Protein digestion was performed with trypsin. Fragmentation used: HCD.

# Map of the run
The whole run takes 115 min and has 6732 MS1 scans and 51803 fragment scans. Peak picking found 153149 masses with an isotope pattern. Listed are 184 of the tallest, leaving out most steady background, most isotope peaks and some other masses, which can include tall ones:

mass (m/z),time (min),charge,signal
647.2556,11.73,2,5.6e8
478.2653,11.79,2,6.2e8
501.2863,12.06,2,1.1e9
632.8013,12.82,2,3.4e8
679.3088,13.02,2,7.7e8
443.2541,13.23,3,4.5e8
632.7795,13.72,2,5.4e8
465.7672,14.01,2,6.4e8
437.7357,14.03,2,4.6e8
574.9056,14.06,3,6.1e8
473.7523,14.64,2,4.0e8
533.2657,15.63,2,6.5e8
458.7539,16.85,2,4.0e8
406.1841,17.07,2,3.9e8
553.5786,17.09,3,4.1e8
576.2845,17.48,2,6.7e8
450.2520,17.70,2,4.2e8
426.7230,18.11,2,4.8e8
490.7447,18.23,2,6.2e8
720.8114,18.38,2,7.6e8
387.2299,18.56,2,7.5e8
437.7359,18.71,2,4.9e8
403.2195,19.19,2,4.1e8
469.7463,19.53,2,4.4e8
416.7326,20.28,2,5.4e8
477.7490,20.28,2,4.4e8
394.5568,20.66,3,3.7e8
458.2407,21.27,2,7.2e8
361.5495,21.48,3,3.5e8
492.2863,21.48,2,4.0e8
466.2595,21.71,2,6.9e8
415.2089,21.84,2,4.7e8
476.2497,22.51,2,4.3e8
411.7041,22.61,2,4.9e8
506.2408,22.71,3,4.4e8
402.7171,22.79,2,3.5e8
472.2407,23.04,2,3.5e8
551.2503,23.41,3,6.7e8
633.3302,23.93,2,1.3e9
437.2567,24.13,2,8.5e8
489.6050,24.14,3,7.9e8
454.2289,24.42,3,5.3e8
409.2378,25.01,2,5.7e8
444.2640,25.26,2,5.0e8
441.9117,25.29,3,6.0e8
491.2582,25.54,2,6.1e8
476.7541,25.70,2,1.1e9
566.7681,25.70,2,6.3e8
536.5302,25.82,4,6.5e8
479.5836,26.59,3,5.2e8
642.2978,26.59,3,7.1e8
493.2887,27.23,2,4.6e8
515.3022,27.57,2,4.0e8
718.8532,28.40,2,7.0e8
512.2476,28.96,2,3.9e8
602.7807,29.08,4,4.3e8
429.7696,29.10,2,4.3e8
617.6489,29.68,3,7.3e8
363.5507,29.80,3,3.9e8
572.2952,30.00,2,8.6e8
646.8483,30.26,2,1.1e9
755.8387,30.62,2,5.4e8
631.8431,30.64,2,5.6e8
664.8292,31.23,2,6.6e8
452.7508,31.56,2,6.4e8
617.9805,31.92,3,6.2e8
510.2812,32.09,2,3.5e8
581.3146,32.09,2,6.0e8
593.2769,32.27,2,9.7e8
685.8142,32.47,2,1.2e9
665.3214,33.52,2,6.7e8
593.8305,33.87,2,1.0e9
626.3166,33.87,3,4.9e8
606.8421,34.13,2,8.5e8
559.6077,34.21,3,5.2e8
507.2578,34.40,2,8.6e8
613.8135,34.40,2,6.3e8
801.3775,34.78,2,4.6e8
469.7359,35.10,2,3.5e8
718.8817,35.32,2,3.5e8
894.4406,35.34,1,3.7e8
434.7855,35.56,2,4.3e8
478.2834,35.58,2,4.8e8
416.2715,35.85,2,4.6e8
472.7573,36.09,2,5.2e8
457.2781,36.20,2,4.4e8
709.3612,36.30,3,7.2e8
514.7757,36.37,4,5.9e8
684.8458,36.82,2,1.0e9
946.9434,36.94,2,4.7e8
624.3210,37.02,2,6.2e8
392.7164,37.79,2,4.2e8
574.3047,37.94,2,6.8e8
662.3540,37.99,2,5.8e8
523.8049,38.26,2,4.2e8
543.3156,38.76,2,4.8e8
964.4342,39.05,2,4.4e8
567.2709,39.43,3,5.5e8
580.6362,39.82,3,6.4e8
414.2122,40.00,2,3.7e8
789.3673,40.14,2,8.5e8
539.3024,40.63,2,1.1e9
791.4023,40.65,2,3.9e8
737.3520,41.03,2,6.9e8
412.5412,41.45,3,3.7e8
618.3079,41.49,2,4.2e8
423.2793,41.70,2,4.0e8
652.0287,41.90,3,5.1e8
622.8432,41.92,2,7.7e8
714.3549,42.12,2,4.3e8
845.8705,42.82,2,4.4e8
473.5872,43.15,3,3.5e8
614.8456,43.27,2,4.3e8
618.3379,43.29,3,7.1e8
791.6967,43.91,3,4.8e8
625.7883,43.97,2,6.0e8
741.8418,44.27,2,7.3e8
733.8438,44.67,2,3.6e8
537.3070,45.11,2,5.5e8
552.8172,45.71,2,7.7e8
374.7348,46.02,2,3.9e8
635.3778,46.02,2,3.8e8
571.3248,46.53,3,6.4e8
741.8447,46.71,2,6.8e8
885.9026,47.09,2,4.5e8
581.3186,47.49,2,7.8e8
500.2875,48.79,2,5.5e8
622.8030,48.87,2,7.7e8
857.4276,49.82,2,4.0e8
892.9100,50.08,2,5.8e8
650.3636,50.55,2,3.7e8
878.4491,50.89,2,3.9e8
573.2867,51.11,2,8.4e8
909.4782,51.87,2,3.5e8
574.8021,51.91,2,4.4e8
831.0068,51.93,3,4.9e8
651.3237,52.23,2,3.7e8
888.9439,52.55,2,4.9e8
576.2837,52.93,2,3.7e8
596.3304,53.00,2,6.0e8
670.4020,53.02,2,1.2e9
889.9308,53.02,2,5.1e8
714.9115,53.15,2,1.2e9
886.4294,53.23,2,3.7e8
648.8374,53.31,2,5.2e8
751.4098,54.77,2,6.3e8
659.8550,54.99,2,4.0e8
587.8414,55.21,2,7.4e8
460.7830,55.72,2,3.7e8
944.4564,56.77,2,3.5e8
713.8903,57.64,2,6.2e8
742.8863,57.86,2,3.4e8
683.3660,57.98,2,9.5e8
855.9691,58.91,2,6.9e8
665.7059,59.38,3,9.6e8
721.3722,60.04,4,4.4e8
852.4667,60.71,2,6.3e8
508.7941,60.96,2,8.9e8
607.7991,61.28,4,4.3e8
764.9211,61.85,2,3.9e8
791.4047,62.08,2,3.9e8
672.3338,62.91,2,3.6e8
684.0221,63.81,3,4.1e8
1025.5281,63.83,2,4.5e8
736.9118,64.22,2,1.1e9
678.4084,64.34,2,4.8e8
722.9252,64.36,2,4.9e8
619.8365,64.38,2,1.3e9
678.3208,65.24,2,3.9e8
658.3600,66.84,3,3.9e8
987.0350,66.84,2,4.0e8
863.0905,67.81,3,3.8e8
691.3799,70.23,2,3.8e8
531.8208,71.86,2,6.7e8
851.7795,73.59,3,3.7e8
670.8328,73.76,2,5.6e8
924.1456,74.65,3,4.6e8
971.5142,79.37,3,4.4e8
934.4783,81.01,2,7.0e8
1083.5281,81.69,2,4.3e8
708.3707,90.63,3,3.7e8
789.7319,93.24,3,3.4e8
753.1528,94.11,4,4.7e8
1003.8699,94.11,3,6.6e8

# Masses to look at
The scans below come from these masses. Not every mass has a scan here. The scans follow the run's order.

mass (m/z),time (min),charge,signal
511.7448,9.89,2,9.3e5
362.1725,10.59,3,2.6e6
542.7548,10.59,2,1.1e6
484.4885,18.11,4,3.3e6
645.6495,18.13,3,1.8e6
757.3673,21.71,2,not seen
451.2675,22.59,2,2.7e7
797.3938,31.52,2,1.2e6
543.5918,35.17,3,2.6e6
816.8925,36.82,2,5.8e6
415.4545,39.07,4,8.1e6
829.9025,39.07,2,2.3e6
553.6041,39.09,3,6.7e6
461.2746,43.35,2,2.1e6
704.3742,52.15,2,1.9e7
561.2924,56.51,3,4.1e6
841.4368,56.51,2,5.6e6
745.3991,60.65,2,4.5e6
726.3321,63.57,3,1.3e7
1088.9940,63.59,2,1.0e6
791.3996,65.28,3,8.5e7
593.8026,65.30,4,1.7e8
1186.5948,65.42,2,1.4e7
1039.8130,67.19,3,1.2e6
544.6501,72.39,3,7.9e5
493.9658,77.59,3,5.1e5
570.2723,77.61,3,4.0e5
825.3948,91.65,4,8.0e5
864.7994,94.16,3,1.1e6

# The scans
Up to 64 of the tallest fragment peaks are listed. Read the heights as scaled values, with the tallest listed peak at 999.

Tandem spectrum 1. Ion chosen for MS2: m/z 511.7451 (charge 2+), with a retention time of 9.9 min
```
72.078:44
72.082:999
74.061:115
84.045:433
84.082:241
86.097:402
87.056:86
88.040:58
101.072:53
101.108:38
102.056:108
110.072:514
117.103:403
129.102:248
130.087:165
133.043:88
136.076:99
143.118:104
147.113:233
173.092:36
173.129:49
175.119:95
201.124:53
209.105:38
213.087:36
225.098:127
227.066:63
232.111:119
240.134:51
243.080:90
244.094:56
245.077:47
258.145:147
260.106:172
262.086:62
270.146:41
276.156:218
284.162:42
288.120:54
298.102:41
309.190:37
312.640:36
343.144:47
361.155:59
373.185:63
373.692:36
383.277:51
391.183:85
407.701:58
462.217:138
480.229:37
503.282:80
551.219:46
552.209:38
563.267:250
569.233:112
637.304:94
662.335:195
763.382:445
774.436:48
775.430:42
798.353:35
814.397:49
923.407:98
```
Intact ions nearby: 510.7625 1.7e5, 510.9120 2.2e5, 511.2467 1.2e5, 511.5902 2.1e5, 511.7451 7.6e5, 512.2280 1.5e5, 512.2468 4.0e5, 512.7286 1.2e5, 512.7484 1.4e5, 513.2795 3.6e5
Assignment: VC[Carbamidomethyl]TVTADEK
Estimated confidence: very strong, 99%
Also possible: none close
Labelled peaks: V immonium = 72.08 | y7 = 763.38 | E-18 immonium = 84.05 | y5 = 563.27 | y1-18 = 129.10 | K-17 immonium = 84.08 | y1 = 147.11 | y2 = 276.16 | y6 = 662.34 | b2 = 260.11 | y1-17 = 130.09 | y2-18 = 258.15 | y4 = 462.22 | a2 = 232.11 | T immonium = 74.06 | E immonium = 102.06 | y8 = 923.41 | C(cam) immonium = 133.04 | y3 = 391.18 | internal DE-18 = 227.07 | internal C[Carbamidomethyl]T = 262.09 | b3 = 361.16 | D immonium = 88.04 | internal TAD = 288.12 | internal TV = 201.12 | internal TV-28 = 173.13 | internal DE = 245.08 | b3-18 = 343.14 | K immonium = 101.11 | internal TA = 173.09

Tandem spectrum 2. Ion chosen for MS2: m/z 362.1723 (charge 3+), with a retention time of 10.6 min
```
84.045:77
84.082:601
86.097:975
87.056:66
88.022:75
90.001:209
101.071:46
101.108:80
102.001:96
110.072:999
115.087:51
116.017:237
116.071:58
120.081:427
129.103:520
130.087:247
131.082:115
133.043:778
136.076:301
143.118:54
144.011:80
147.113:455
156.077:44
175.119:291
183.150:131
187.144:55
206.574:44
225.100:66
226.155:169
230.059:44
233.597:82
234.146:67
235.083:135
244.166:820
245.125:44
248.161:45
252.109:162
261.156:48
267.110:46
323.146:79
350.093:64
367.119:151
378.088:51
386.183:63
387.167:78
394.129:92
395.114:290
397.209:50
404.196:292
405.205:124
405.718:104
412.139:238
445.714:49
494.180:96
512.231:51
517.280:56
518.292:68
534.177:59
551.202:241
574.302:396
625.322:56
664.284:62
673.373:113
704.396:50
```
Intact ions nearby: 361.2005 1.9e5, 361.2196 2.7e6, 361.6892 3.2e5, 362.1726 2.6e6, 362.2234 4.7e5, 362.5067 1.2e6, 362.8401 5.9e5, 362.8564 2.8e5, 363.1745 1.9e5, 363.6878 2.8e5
Assignment: C[Carbamidomethyl]NHVGLC[Carbamidomethyl]PK
Estimated confidence: very strong, 99%
Also possible: none close
Labelled peaks: H immonium = 110.07 | L/I immonium = 86.10 | y2 = 244.17 | a1 = 133.04 | K-17 immonium = 84.08 | y1-18 = 129.10 | y1 = 147.11 | y5 = 574.30 | y3 = 404.20 | b3-17 = 395.11 | y1-17 = 130.09 | b5-17 = 551.20 | b3 = 412.14 | y2-18 = 226.16 | internal NH = 252.11 | y6 = 673.37 | y7^2 = 405.72 | b4-17 = 494.18 | b3-18 = 394.13 | K immonium = 101.11 | y3-17 = 387.17 | N immonium = 87.06 | y3-18 = 386.18 | b6-17 = 664.28 | y4 = 517.28 | y7-17^2 = 397.21 | b3^2 = 206.57

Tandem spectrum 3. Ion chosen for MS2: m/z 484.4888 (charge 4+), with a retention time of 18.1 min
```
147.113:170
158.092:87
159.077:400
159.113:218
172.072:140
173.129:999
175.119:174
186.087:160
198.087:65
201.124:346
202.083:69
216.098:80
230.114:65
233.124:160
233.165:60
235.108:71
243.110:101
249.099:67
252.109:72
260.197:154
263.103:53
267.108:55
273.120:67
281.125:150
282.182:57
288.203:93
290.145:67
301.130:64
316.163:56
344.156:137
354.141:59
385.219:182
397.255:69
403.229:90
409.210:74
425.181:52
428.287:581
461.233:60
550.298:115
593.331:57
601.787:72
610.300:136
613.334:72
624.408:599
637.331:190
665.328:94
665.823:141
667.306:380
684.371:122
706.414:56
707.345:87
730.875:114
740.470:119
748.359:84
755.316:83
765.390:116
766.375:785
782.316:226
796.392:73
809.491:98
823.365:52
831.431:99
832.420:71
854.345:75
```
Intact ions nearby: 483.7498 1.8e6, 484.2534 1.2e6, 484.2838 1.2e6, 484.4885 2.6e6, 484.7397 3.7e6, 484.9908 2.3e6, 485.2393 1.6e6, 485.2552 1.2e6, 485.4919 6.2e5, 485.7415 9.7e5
Assignment: TGNAMIQHNHFASEHIK
Estimated confidence: very strong, 99%
Also possible: none close
Labelled peaks: b2 = 159.08 | y1 = 147.11 | y2 = 260.20 | y11-17^2 = 665.82 | b4 = 344.16 | y10^2 = 610.30 | y6 = 684.37 | y12^2 = 730.88 | y7 = 831.43 | y11-18^2 = 665.33 | y13^2 = 796.39 | y10-17^2 = 601.79 | y5 = 613.33 | y3 = 397.26 | b3 = 273.12 | a4 = 316.16
Looks chimeric with: SAGQPVPALK/2 at m/z 484.28, with b3 = 216.10 | y4 = 428.29 | y6 = 624.41 | b7 = 637.33 | y8 = 809.49

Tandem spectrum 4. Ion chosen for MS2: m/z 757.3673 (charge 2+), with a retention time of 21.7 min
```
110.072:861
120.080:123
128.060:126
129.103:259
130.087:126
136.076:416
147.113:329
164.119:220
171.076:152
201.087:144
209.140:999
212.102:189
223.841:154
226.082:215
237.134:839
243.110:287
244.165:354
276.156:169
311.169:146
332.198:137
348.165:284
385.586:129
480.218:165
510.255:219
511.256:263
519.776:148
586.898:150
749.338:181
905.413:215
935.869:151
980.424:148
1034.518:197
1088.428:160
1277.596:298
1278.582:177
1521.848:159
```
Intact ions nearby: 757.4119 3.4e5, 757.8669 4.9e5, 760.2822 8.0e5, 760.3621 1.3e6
Assignment: HVENPNVDVYAEK
Estimated confidence: very strong, 99%
Also possible: none close
Labelled peaks: a2 = 209.14 | H immonium = 110.07 | b2 = 237.13 | Y immonium = 136.08 | y1 = 147.11 | y11 = 1277.60 | b3-18 = 348.17 | y1-18 = 129.10 | y4 = 510.26 | b8 = 905.41 | y9 = 1034.52 | internal NP = 212.10 | y2 = 276.16 | b4 = 480.22 | internal PNV = 311.17 | internal AE = 201.09 | y1-17 = 130.09

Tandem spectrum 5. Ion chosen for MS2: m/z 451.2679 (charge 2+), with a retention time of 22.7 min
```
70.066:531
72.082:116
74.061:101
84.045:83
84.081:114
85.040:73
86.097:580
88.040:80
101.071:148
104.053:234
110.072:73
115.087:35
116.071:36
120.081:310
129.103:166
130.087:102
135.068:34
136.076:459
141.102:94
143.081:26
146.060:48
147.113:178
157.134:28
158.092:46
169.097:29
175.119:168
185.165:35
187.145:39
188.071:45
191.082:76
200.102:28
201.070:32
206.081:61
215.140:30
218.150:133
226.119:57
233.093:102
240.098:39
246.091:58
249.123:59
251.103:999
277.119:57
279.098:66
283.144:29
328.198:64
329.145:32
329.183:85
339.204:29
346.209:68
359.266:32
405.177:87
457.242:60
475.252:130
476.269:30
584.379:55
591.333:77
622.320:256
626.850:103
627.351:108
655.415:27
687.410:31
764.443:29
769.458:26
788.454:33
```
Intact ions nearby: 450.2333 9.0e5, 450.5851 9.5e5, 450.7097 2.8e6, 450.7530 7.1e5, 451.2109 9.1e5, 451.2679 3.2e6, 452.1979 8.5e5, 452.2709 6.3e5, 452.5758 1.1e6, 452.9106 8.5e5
Assignment: KAAREAQK
Estimated confidence: weak, 45%
Also possible: none close
Labelled peaks: y1 = 147.11 | y1-18 = 129.10 | Q immonium = 101.07 | y4 = 475.25 | K-17 immonium = 84.08 | b6 = 627.35 | y1-17 = 130.09 | y3-17 = 329.18 | E-18 immonium = 84.05 | y3 = 346.21 | y3-18 = 328.20 | y4-18 = 457.24

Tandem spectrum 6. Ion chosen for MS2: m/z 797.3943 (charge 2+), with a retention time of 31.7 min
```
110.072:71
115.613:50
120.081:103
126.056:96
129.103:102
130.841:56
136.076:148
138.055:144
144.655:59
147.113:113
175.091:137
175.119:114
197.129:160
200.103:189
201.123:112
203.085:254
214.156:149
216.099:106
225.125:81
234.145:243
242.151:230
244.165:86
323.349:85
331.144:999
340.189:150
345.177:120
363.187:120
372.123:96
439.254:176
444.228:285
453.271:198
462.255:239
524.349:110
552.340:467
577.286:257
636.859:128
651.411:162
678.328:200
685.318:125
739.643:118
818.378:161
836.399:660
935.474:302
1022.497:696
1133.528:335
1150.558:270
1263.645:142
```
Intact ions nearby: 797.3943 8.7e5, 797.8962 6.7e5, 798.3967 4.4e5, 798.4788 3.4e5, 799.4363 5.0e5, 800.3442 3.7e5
Assignment: MAQLQSVSATDVESK
Estimated confidence: very strong, 99%
Also possible: none close
Labelled peaks: b3 = 331.14 | y10 = 1022.50 | y8 = 836.40 | y11-17 = 1133.53 | y9 = 935.47 | b4 = 444.23 | y11 = 1150.56 | y5 = 577.29 | b2 = 203.09 | y2 = 234.15 | y4 = 462.26 | internal QL = 242.15 | y6 = 678.33 | internal AQ = 200.10 | internal QL-28 = 214.16 | y12 = 1263.65 | a2 = 175.09 | y3-18 = 345.18 | y3 = 363.19 | y1 = 147.11 | internal QS = 216.10 | y1-18 = 129.10

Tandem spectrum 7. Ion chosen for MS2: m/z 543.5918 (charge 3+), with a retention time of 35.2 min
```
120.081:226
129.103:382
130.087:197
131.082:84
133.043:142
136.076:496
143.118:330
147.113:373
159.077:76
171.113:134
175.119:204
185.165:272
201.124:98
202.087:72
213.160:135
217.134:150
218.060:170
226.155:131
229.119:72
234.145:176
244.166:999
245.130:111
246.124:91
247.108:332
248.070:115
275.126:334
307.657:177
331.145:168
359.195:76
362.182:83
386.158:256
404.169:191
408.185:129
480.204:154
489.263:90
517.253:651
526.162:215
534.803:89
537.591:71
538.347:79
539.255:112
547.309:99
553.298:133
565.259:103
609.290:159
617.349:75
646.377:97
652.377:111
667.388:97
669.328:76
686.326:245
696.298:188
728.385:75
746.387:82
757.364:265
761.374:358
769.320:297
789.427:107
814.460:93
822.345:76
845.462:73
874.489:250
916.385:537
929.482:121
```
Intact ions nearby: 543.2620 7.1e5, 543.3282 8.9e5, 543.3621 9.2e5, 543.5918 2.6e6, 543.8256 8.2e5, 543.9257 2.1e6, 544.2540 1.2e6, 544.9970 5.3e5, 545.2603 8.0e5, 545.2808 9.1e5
Assignment: HHELPFVC[Carbamidomethyl]SYDPK
Estimated confidence: very strong, 99%
Also possible: none close
Labelled peaks: y2 = 244.17 | b4 = 517.25 | Y immonium = 136.08 | y1-18 = 129.10 | y1 = 147.11 | b6 = 761.37 | b2 = 275.13 | y6 = 769.32 | b3-18 = 386.16 | F immonium = 120.08 | internal C[Carbamidomethyl]SYD = 526.16 | y1-17 = 130.09 | b3 = 404.17 | b5^2 = 307.66 | y5 = 609.29 | C(cam) immonium = 133.04 | y2-18 = 226.16 | y3 = 359.20 | prec-18^3 = 537.59

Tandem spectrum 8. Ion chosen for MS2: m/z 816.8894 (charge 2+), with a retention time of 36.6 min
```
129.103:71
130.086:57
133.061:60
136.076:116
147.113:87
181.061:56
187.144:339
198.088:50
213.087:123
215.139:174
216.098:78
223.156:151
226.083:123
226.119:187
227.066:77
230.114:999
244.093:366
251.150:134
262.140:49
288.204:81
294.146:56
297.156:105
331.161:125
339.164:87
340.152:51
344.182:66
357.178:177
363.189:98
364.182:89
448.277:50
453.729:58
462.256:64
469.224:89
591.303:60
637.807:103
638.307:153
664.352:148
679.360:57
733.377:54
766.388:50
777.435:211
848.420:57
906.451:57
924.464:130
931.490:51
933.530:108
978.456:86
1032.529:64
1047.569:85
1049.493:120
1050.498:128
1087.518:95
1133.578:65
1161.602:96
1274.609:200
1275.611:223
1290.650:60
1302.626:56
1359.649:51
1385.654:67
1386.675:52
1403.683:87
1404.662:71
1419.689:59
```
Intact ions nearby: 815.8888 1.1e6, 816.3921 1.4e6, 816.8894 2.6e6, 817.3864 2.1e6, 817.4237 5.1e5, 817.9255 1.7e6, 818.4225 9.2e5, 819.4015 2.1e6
Assignment: HIMSPISSAYSQTPN
Estimated confidence: very strong, 99%
Also possible: none close
Labelled peaks: y2 = 230.11 | a2 = 223.16 | b2 = 251.15 | b9 = 924.46 | y10-18 13C = 1050.50 | y3 = 331.16 | y2-17 = 213.09 | y10-18 = 1049.49 | Y immonium = 136.08 | b10 = 1087.52 | b3-18 = 364.18 | b4 = 469.22 | b13 = 1403.68 | b13-18 = 1385.65 | y1 = 133.06 | b9-18^2 = 453.73 | b9-18 = 906.45 | b6 = 679.36 | b12 = 1302.63 | b7 = 766.39

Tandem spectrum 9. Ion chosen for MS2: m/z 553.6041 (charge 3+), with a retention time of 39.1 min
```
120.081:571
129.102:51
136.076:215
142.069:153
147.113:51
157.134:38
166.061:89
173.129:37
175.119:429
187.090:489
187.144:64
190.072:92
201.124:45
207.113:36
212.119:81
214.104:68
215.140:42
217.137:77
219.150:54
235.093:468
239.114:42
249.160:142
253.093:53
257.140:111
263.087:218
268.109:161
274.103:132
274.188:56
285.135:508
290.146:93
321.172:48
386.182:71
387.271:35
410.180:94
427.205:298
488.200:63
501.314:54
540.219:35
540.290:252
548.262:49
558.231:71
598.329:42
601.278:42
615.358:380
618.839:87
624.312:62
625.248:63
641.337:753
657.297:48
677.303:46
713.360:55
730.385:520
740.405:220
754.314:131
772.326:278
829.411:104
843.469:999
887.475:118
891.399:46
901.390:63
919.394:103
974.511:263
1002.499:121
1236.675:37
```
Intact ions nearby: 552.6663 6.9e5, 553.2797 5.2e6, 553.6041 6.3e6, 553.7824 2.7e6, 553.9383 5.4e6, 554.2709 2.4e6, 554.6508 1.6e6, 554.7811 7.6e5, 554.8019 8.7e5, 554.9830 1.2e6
Assignment: FHTGDVDFVTLHDR
Estimated confidence: very strong, 99%
Also possible: none close
Labelled peaks: y5 = 641.34 | F immonium = 120.08 | b2 = 285.14 | y1 = 175.12 | y3 = 427.21 | b7 = 772.33 | y4 = 540.29 | y6 = 740.41 | internal TGD = 274.10 | b7-18 = 754.31 | y8 = 1002.50 | y7 = 887.48 | a2 = 257.14 | b8 = 919.39 | y3-17 = 410.18 | y2 = 290.15 | b5 = 558.23 | b3 = 386.18 | y3^2 = 214.10 | internal TL-28 = 187.14 | b8-18 = 901.39 | y5-17 = 624.31 | internal HD = 253.09 | y5^2 = 321.17 | b6 = 657.30 | a8 = 891.40 | internal VT = 201.12 | internal HT = 239.11 | internal TL = 215.14 | internal VT-28 = 173.13 | b5-18 = 540.22

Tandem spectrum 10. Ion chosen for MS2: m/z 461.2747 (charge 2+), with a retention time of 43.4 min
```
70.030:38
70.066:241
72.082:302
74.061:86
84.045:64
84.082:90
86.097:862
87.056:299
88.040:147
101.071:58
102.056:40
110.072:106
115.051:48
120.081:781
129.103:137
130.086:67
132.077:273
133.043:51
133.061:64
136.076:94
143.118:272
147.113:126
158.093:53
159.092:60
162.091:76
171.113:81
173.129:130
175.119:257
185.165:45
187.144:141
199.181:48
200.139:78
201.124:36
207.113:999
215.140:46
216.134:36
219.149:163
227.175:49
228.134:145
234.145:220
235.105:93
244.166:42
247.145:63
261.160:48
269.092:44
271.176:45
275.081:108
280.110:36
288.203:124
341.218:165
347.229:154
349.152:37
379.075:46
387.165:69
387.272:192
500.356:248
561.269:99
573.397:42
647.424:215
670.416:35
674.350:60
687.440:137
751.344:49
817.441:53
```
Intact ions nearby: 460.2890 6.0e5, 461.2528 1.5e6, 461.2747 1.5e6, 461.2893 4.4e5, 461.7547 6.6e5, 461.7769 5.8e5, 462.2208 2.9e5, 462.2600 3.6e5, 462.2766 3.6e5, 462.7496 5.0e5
Assignment: SFNLIISK
Estimated confidence: very strong, 99%
Also possible: none close
Labelled peaks: a2 = 207.11 | L/I immonium = 86.10 | F immonium = 120.08 | N immonium = 87.06 | y2 = 234.15 | internal NLI = 341.22 | y3 = 347.23 | y1-18 = 129.10 | y6 = 687.44 | y1 = 147.11 | b2 = 235.11 | K-17 immonium = 84.08 | y1-17 = 130.09 | y5 = 573.40 | b3 = 349.15 | y2-18 = 216.13 | y6-17 = 670.42

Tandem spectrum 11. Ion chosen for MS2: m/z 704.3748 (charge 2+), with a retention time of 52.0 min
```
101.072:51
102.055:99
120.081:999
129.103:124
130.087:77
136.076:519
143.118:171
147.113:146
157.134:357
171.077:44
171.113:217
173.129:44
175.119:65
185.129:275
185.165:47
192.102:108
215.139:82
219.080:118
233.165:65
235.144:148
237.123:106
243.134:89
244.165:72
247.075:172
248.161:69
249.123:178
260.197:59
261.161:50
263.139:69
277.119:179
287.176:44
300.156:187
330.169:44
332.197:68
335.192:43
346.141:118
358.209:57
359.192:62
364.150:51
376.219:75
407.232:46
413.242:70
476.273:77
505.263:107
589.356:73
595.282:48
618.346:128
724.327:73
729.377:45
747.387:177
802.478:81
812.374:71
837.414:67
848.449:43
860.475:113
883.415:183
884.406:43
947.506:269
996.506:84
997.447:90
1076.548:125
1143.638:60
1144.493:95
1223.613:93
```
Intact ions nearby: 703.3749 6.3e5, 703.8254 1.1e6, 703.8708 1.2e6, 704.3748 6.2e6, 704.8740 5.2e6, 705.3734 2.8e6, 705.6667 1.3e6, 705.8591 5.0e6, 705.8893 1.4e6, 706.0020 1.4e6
Assignment: ALFESIELEQTK
Estimated confidence: very strong, 99%
Also possible: none close
Labelled peaks: F immonium = 120.08 | a2 = 157.13 | b2 = 185.13 | y8 = 947.51 | internal FE = 277.12 | internal FE-28 = 249.12 | y6 = 747.39 | y1 = 147.11 | y5 = 618.35 | y9 = 1076.55 | y1-18 = 129.10 | internal FES-18 = 346.14 | y7 = 860.48 | y4 = 505.26 | E immonium = 102.06 | y10 = 1223.61 | internal IE = 243.13 | internal IE-28 = 215.14 | y1-17 = 130.09 | y3 = 376.22 | y2 = 248.16 | b3 = 332.20 | internal LF-28 = 233.17 | y3-17 = 359.19 | y3-18 = 358.21 | Q immonium = 101.07 | internal FES = 364.15 | internal LF = 261.16 | y6-18 = 729.38 | internal ESI = 330.17
Looks chimeric with: GLELIASENFTSK/2 at m/z 704.87, with b2 = 171.11 | b3 = 300.16 | y3 = 335.19 | b4 = 413.24 | y7 = 812.37 | y8 = 883.42 | y9 = 996.51

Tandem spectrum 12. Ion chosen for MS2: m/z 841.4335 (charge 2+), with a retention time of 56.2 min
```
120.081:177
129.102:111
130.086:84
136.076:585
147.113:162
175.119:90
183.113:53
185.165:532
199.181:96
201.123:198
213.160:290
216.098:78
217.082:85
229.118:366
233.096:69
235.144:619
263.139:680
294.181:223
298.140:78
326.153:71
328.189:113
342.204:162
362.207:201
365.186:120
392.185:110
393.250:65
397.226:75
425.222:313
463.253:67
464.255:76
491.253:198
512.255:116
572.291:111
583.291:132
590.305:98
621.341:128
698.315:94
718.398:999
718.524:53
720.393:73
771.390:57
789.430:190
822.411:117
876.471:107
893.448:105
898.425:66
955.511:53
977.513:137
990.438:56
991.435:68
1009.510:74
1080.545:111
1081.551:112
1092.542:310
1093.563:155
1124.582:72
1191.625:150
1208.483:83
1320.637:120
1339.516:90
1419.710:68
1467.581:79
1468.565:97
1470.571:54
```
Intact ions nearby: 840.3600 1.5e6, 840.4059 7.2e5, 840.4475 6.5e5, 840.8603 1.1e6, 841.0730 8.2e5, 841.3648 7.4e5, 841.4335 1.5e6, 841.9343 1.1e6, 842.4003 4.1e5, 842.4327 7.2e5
Assignment: YVVEVDTSAPPMVFK
Estimated confidence: very strong, 99%
Also possible: none close
Labelled peaks: y6 = 718.40 | b2 = 263.14 | a2 = 235.14 | Y immonium = 136.08 | internal VE = 229.12 | internal PPMV = 425.22 | y10 = 1092.54 | y2 = 294.18 | b3 = 362.21 | internal VE-28 = 201.12 | b4 = 491.25 | y7 = 789.43 | F immonium = 120.08 | y1 = 147.11 | y11 = 1191.63 | y9 = 977.51 | y5 = 621.34 | y12 = 1320.64 | internal VVE = 328.19 | y1-18 = 129.10 | internal PPMVF = 572.29 | y8 = 876.47 | internal DT = 217.08 | y1-17 = 130.09 | internal PPM = 326.15 | y13 = 1419.71 | a4 = 463.25 | y3 = 393.25
Looks chimeric with: LISGEHMGALAMSEAQAGSDVVSMK/3 at m/z 840.41, with y3 = 365.19 | y4 = 464.26 | b10 = 1009.51 | b11 = 1080.55

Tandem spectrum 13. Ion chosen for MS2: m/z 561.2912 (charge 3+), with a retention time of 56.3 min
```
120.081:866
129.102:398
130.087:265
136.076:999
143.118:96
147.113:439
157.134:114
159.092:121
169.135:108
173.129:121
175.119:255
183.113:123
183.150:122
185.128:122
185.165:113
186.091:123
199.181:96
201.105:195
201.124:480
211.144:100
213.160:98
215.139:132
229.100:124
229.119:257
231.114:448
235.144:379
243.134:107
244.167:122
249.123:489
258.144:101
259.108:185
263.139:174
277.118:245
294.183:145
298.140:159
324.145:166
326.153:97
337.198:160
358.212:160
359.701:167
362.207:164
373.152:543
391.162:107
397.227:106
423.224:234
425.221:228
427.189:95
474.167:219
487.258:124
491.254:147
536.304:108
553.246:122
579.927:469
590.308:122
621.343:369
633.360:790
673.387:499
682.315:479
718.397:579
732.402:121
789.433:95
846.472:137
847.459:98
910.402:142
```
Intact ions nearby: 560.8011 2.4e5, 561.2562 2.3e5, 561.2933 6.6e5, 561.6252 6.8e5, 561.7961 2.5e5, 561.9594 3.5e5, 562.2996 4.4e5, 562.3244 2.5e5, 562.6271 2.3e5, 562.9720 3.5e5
The same neutral mass as scan 12, in a different charge state and at about the same time. The peaks in common include scan 12's b2, b3, b4, y1, y2, y5, y6 and y7.
Assignment: YVVEVDTSAPPMVFK
Estimated confidence: very strong, 99%
Also possible: none close
Labelled peaks: Y immonium = 136.08 | F immonium = 120.08 | y6 = 718.40 | y1 = 147.11 | y1-18 = 129.10 | a2 = 235.14 | y5 = 621.34 | y1-17 = 130.09 | internal PPMV = 425.22 | b2 = 263.14 | y6^2 = 359.70 | b3 = 362.21 | b4 = 491.25 | y2 = 294.18 | internal PPM = 326.15 | y7 = 789.43

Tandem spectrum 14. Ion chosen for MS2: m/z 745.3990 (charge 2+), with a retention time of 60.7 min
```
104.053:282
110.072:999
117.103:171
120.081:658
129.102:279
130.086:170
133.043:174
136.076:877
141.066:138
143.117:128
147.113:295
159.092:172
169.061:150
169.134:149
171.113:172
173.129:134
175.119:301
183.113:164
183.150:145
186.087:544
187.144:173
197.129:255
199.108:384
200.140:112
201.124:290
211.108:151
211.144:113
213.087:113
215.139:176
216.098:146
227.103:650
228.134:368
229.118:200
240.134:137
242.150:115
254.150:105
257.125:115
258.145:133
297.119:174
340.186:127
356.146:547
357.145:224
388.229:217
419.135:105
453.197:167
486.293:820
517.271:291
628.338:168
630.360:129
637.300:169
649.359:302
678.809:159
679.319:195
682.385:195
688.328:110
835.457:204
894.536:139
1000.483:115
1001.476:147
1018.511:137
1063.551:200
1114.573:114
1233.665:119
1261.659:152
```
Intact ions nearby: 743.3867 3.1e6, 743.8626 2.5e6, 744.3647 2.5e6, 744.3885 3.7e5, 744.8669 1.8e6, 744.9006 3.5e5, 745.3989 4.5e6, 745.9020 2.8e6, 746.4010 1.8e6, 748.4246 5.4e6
Assignment: ANAGLDLSVYPLEK
Estimated confidence: very strong, 99%
Also possible: none close
Labelled peaks: Y immonium = 136.08 | y4 = 486.29 | b2 = 186.09 | y5 = 649.36 | y1 = 147.11 | y1-18 = 129.10 | y7 = 835.46 | b4-17 = 297.12 | y1-17 = 130.09 | b2-17 = 169.06 | y2-18 = 258.15 | internal PLE = 340.19 | y11 = 1233.67 | internal AGL = 242.15 | b3 = 257.13

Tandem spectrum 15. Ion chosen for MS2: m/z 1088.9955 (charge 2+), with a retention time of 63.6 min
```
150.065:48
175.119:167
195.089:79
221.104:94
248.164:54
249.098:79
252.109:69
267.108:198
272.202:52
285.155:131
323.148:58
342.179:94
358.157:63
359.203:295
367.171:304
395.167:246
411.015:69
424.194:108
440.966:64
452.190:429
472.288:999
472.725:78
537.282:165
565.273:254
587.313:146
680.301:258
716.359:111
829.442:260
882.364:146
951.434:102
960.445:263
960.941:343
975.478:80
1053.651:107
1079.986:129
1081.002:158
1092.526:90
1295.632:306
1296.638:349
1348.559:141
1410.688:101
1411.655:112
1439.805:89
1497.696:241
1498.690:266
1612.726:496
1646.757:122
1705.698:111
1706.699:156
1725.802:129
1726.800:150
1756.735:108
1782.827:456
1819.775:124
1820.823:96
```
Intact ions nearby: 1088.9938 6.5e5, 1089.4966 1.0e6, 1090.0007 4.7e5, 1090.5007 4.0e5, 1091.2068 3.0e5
Assignment: GAEHGIDSDGFFDLEDLPSR
Estimated confidence: very strong, 99%
Also possible: none close
Labelled peaks: y4 = 472.29 | y14 = 1612.73 | y16 = 1782.83 | b5 = 452.19 | y11 13C = 1296.64 | y17^2 13C = 960.94 | y11 = 1295.63 | a4 = 367.17 | y3 = 359.20 | y13 13C = 1498.69 | y17^2 = 960.45 | y7 = 829.44 | b7 = 680.30 | b6 = 565.27 | b4 = 395.17 | y13 = 1497.70 | internal EH = 267.11 | y1 = 175.12 | a6 = 537.28 | b16 13C = 1706.70 | y15 13C = 1726.80 | y5 = 587.31 | b9 = 882.36 | b13 = 1348.56 | y15 = 1725.80 | prec-18^2 = 1079.99 | b16 = 1705.70 | y6 = 716.36 | a5 = 424.19 | y17-18^2 = 951.43 | y3-17 = 342.18 | internal EH-18 = 249.10 | internal HG = 195.09

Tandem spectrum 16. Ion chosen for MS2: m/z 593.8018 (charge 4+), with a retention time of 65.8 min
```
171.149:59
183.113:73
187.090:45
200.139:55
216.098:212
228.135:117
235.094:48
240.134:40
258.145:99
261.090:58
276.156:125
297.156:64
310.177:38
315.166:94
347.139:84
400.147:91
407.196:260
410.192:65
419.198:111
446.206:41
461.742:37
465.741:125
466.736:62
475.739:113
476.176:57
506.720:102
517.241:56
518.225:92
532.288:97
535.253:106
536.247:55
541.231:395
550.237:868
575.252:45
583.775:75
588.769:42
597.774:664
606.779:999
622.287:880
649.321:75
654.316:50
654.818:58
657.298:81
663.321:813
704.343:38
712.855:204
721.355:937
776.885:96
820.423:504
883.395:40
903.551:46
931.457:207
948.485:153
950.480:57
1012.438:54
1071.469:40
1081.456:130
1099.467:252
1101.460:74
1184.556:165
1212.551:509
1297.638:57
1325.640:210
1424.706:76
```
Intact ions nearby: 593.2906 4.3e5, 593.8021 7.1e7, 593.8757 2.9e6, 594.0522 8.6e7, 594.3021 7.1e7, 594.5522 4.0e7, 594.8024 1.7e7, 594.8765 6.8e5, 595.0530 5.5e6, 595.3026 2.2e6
Assignment: MMHTRPEESLLVQVVSQMEK
Estimated confidence: very strong, 99%
Also possible: none close
Labelled peaks: b10^2 = 606.78 | y6 = 721.36 | y5 = 622.29 | b9^2 = 550.24 | b11^2 = 663.32 | b10-18^2 = 597.77 | b10 = 1212.55 | y7 = 820.42 | b9-18^2 = 541.23 | y3 = 407.20 | b9 = 1099.47 | internal SQ = 216.10 | b11 = 1325.64 | y8-17 = 931.46 | b12^2 = 712.86 | a10 = 1184.56 | y8 = 948.49 | b9-18 = 1081.46 | y8-18^2 = 465.74 | y2 = 276.16 | internal VQ = 228.14 | y4 = 535.25 | b8^2 = 506.72 | y2-18 = 258.15 | b13^2 = 776.89 | internal VSQ = 315.17 | y4-17 = 518.23 | b3 = 400.15 | internal SQM = 347.14 | b5 = 657.30 | b12 = 1424.71 | internal VSQ-18 = 297.16 | internal ME = 261.09 | b11-18^2 13C = 654.82 | a11 = 1297.64 | y4-18 = 517.24 | internal VQ-28 = 200.14 | b8 = 1012.44 | b11-18^2 = 654.32 | a2 = 235.09 | internal VSQM = 446.21 | b7 = 883.40 | a9 = 1071.47 | b12-17^2 = 704.34

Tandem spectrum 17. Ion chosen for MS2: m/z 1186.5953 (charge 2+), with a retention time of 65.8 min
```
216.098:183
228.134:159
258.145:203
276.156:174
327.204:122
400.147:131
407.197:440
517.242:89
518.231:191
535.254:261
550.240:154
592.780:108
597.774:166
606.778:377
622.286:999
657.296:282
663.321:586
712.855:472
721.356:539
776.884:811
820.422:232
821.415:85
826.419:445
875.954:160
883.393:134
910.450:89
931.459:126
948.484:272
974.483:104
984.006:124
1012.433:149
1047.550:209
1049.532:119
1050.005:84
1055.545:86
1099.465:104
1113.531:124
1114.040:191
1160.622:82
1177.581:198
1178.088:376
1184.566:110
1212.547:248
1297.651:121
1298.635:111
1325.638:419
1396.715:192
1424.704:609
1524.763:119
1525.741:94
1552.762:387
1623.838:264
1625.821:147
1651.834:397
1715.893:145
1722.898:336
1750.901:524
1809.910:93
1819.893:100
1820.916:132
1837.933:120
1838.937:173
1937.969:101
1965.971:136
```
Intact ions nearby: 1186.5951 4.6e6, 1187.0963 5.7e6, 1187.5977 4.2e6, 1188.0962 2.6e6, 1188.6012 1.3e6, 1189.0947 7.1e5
The same neutral mass as scan 16, in a different charge state and at about the same time. Recurring here: scan 16's b13^2, y2, y3, y4, y5, y6, y7 and y8.
Assignment: MMHTRPEESLLVQVVSQMEK
Estimated confidence: very strong, 99%
Also possible: none close
Labelled peaks: y5 = 622.29 | b13^2 = 776.88 | b12 = 1424.70 | b11^2 = 663.32 | y6 = 721.36 | b15 = 1750.90 | b12^2 = 712.86 | b14^2 = 826.42 | y3 = 407.20 | b11 = 1325.64 | b14 = 1651.83 | b13 = 1552.76 | b10^2 = 606.78 | prec-17^2 = 1178.09 | a15 = 1722.90 | b5 = 657.30 | y8 = 948.48 | a14 = 1623.84 | y4 = 535.25 | b10 = 1212.55 | y7 = 820.42 | y9 = 1047.55 | y2-18 = 258.15 | prec-18^2 = 1177.58 | a12 = 1396.72 | y4-17 = 518.23 | b19^2 13C = 1114.04 | internal SQ = 216.10 | y2 = 276.16 | b16 13C = 1838.94 | b10-18^2 = 597.77 | b15^2 = 875.95 | internal VQ = 228.13 | b8 = 1012.43 | y15 = 1715.89 | b7 = 883.39 | b16-17 = 1820.92 | b3 = 400.15 | y8-17 = 931.46 | b19^2 = 1113.53 | internal VQV = 327.20 | b16 = 1837.93 | a13 = 1524.76 | b9 = 1099.47 | y4-18 = 517.24 | y18^2 = 1055.55

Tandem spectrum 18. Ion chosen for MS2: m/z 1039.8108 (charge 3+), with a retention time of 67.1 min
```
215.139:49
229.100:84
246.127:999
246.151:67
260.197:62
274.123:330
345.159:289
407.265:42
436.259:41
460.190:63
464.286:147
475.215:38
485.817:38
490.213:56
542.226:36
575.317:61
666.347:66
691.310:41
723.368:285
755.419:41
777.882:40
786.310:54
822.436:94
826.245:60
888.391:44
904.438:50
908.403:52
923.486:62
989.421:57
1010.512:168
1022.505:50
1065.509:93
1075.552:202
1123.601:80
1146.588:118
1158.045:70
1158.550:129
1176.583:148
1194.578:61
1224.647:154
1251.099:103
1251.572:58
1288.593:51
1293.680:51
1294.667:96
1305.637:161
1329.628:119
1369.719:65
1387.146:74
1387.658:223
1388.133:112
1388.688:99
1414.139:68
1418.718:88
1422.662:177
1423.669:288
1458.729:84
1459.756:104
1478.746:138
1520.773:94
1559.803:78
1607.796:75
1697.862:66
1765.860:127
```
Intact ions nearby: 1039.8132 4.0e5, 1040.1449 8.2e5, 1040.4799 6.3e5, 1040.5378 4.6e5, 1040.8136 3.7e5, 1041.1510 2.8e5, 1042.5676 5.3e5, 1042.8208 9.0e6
Assignment: C[Carbamidomethyl]LADGTNAWTDTDHTAYTLSTVGSDGFLK
Estimated confidence: very strong, 99%
Also possible: none close
Labelled peaks: a2 = 246.13 | b2 = 274.12 | b3 = 345.16 | y7 = 723.37 | y26^2 13C = 1387.66 | y27^2 = 1422.66 | y10 = 1010.51 | y12 = 1224.65 | y4 = 464.29 | y21^2 13C = 1158.55 | y25^2 = 1329.63 | y8 = 822.44 | y11 = 1123.60 | y15 = 1559.80 | y26^2 = 1387.15 | y21^2 = 1158.05 | y27-17^2 = 1414.14 | y6 = 666.35 | b4 = 460.19 | y2 = 260.20 | y9 = 923.49 | b9 = 989.42 | b8-17 = 786.31 | internal TL = 215.14 | y3 = 407.27

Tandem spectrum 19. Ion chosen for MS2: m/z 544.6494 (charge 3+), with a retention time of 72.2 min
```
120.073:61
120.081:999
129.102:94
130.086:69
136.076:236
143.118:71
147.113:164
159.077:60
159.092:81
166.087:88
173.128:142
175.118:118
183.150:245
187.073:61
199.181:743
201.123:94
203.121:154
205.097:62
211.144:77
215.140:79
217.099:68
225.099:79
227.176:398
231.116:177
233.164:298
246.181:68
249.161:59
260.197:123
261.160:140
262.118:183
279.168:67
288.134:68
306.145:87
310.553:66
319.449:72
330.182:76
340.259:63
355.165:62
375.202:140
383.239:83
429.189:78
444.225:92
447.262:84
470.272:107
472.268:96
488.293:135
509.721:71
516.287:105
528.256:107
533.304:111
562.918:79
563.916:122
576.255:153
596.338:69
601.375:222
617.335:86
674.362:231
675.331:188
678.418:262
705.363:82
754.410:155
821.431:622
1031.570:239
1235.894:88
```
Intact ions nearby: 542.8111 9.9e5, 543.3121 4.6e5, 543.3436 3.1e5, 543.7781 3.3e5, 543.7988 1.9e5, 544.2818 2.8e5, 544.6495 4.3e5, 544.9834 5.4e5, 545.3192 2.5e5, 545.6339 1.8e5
Assignment: ILIFNPIFGFSHVK
Estimated confidence: very strong, 99%
Also possible: none close
Labelled peaks: F immonium = 120.08 | a2 = 199.18 | y7 = 821.43 | b2 = 227.18 | internal IF-28 = 233.16 | internal PI-28 = 183.15 | y9 = 1031.57 | y6 = 674.36 | b5 = 601.38 | internal FN = 262.12 | y1 = 147.11 | internal IFN = 375.20 | internal IF = 261.16 | y4 = 470.27 | y9^2 = 516.29 | y1-18 = 129.10 | y5 = 617.34 | y3 = 383.24 | internal SH = 225.10 | internal GFSH = 429.19 | internal PI = 211.14 | y1-17 = 130.09 | y2 = 246.18 | b3 = 340.26 | internal FG = 205.10

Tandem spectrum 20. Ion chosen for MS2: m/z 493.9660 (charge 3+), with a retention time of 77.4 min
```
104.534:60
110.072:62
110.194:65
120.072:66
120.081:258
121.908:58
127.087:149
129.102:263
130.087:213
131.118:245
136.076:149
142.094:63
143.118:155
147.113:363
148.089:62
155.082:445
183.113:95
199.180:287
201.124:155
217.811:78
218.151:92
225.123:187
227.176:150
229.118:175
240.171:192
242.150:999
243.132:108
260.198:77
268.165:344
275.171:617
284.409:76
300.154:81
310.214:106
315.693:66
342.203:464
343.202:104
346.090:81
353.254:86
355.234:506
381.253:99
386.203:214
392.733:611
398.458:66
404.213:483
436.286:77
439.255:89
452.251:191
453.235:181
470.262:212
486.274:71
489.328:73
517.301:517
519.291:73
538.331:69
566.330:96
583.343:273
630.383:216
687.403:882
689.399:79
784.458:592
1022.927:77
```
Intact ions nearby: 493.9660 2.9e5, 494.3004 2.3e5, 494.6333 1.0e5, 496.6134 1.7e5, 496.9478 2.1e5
Assignment: IQLLDLPGIIEGAK
Estimated confidence: very strong, 99%
Also possible: none close
Labelled peaks: b2 = 242.15 | y7 = 687.40 | y3 = 275.17 | y8^2 = 392.73 | y8 = 784.46 | y5 = 517.30 | b3 = 355.23 | y4 = 404.21 | internal LLD = 342.20 | internal PG = 155.08 | y1 = 147.11 | internal LPG = 268.17 | internal LL-28 = 199.18 | b5 = 583.34 | y1-18 = 129.10 | y6 = 630.38 | y4-18 = 386.20 | y1-17 = 130.09 | internal QLLD = 470.26 | b2-17 = 225.12 | internal LD = 229.12 | y2-17 = 201.12 | internal LL = 227.18 | internal PG-28 = 127.09 | internal IE = 243.13 | y2 = 218.15 | internal LDLP = 439.26 | internal IEG = 300.15 | y6^2 = 315.69

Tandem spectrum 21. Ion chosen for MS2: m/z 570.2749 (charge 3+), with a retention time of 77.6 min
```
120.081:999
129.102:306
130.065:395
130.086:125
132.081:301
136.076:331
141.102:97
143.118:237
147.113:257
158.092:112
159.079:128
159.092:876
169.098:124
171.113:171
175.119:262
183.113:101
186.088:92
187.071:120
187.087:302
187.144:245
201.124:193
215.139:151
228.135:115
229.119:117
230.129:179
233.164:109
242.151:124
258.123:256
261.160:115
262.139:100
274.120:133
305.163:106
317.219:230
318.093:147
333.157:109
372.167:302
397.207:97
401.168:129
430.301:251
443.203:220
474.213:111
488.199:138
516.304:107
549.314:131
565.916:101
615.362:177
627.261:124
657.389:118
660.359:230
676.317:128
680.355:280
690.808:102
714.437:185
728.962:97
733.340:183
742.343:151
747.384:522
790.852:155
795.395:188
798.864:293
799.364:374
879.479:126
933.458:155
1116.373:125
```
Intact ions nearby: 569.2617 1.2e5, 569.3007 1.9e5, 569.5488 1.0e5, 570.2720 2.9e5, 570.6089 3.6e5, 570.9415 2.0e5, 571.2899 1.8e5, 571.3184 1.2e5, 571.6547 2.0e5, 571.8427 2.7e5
Assignment: AWNAFADWSDDLGIK
Estimated confidence: strong, 90%
Also possible: none close
Labelled peaks: F immonium = 120.08 | W immonium = 159.09 | y7 = 747.38 | y1-18 = 129.10 | b3 = 372.17 | y1 = 147.11 | b2 = 258.12 | y4 = 430.30 | y3 = 317.22 | y6 = 660.36 | b4 = 443.20 | a2 = 230.13 | y8 = 933.46 | internal SDD = 318.09 | internal DDLG = 401.17 | y1-17 = 130.09 | internal NAF = 333.16

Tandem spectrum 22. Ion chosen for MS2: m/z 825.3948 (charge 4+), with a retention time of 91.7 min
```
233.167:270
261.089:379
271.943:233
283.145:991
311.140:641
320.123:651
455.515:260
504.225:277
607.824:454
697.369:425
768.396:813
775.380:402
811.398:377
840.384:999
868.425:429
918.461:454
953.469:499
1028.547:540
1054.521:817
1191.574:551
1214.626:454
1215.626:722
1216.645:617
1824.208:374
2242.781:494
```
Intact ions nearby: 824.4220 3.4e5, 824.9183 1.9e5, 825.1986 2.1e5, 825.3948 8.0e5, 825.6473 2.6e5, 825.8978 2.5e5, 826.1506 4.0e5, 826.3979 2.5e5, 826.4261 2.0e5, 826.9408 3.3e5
Assignment: YFISSMETVYNQTITDTLHTIYNTESAR
Estimated confidence: strong, 90%
Also possible: none close
Labelled peaks: y7 = 840.38 | a2 = 283.15 | y9 = 1054.52 | b2 = 311.14 | y10 = 1191.57 | y8 = 953.47 | y16^2 = 918.46 | internal ME = 261.09 | y14^2 = 811.40

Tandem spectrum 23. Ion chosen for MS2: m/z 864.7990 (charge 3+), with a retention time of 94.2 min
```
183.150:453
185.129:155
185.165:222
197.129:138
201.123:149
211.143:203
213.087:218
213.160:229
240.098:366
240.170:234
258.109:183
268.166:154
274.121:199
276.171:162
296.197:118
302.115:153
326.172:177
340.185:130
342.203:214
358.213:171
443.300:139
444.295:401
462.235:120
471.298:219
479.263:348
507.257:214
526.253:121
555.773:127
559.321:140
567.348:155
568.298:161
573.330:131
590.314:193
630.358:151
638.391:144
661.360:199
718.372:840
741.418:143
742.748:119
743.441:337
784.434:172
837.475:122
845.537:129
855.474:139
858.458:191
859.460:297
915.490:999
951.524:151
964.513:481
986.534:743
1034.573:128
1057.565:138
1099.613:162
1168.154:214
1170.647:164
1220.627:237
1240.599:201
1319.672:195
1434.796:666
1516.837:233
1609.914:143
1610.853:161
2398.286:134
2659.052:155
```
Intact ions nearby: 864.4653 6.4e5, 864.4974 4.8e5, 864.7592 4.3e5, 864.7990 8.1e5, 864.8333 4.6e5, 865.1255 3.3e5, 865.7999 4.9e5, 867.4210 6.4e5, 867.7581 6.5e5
Assignment: EQGPIEEVFKPIFLVFGANSELK picked at isotope +1
Estimated confidence: strong, 90%
Also possible: none close
Labelled peaks: y7 = 718.37 | y13 = 1434.80 | y9 = 964.51 | b2-18 = 240.10 | internal PIFL = 471.30 | b5-18 = 507.26 | y6 = 661.36 | y5 = 590.31 | prec-18^3 = 858.46 | b2 = 258.11 | internal PIF = 358.21 | internal PIEEV = 568.30 | b14-17 = 1610.85 | internal GPI = 268.17 | y15^2 = 855.47 | internal PIE = 340.19

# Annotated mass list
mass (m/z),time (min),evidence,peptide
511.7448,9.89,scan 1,VC[Carbamidomethyl]TVTADEK
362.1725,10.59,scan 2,C[Carbamidomethyl]NHVGLC[Carbamidomethyl]PK
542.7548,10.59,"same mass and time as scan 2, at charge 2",C[Carbamidomethyl]NHVGLC[Carbamidomethyl]PK
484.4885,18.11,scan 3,TGNAMIQHNHFASEHIK
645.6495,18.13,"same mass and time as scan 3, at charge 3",TGNAMIQHNHFASEHIK
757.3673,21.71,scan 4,HVENPNVDVYAEK
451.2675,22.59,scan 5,KAAREAQK (only a guess)
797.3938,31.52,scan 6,MAQLQSVSATDVESK
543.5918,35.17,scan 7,HHELPFVC[Carbamidomethyl]SYDPK
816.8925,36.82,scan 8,HIMSPISSAYSQTPN
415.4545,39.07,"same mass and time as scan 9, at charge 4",FHTGDVDFVTLHDR
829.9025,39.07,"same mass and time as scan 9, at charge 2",FHTGDVDFVTLHDR
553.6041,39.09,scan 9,FHTGDVDFVTLHDR
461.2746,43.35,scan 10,SFNLIISK
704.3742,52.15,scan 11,ALFESIELEQTK
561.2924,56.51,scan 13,YVVEVDTSAPPMVFK
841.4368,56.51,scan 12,YVVEVDTSAPPMVFK
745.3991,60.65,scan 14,ANAGLDLSVYPLEK
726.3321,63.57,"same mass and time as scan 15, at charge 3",GAEHGIDSDGFFDLEDLPSR
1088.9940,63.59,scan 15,GAEHGIDSDGFFDLEDLPSR
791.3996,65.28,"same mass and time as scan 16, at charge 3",MMHTRPEESLLVQVVSQMEK
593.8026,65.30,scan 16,MMHTRPEESLLVQVVSQMEK
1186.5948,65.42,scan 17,MMHTRPEESLLVQVVSQMEK
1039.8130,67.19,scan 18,C[Carbamidomethyl]LADGTNAWTDTDHTAYTLSTVGSDGFLK
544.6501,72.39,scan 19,ILIFNPIFGFSHVK
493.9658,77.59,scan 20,IQLLDLPGIIEGAK
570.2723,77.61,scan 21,AWNAFADWSDDLGIK
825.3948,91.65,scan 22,YFISSMETVYNQTITDTLHTIYNTESAR
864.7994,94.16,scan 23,EQGPIEEVFKPIFLVFGANSELK picked at isotope +1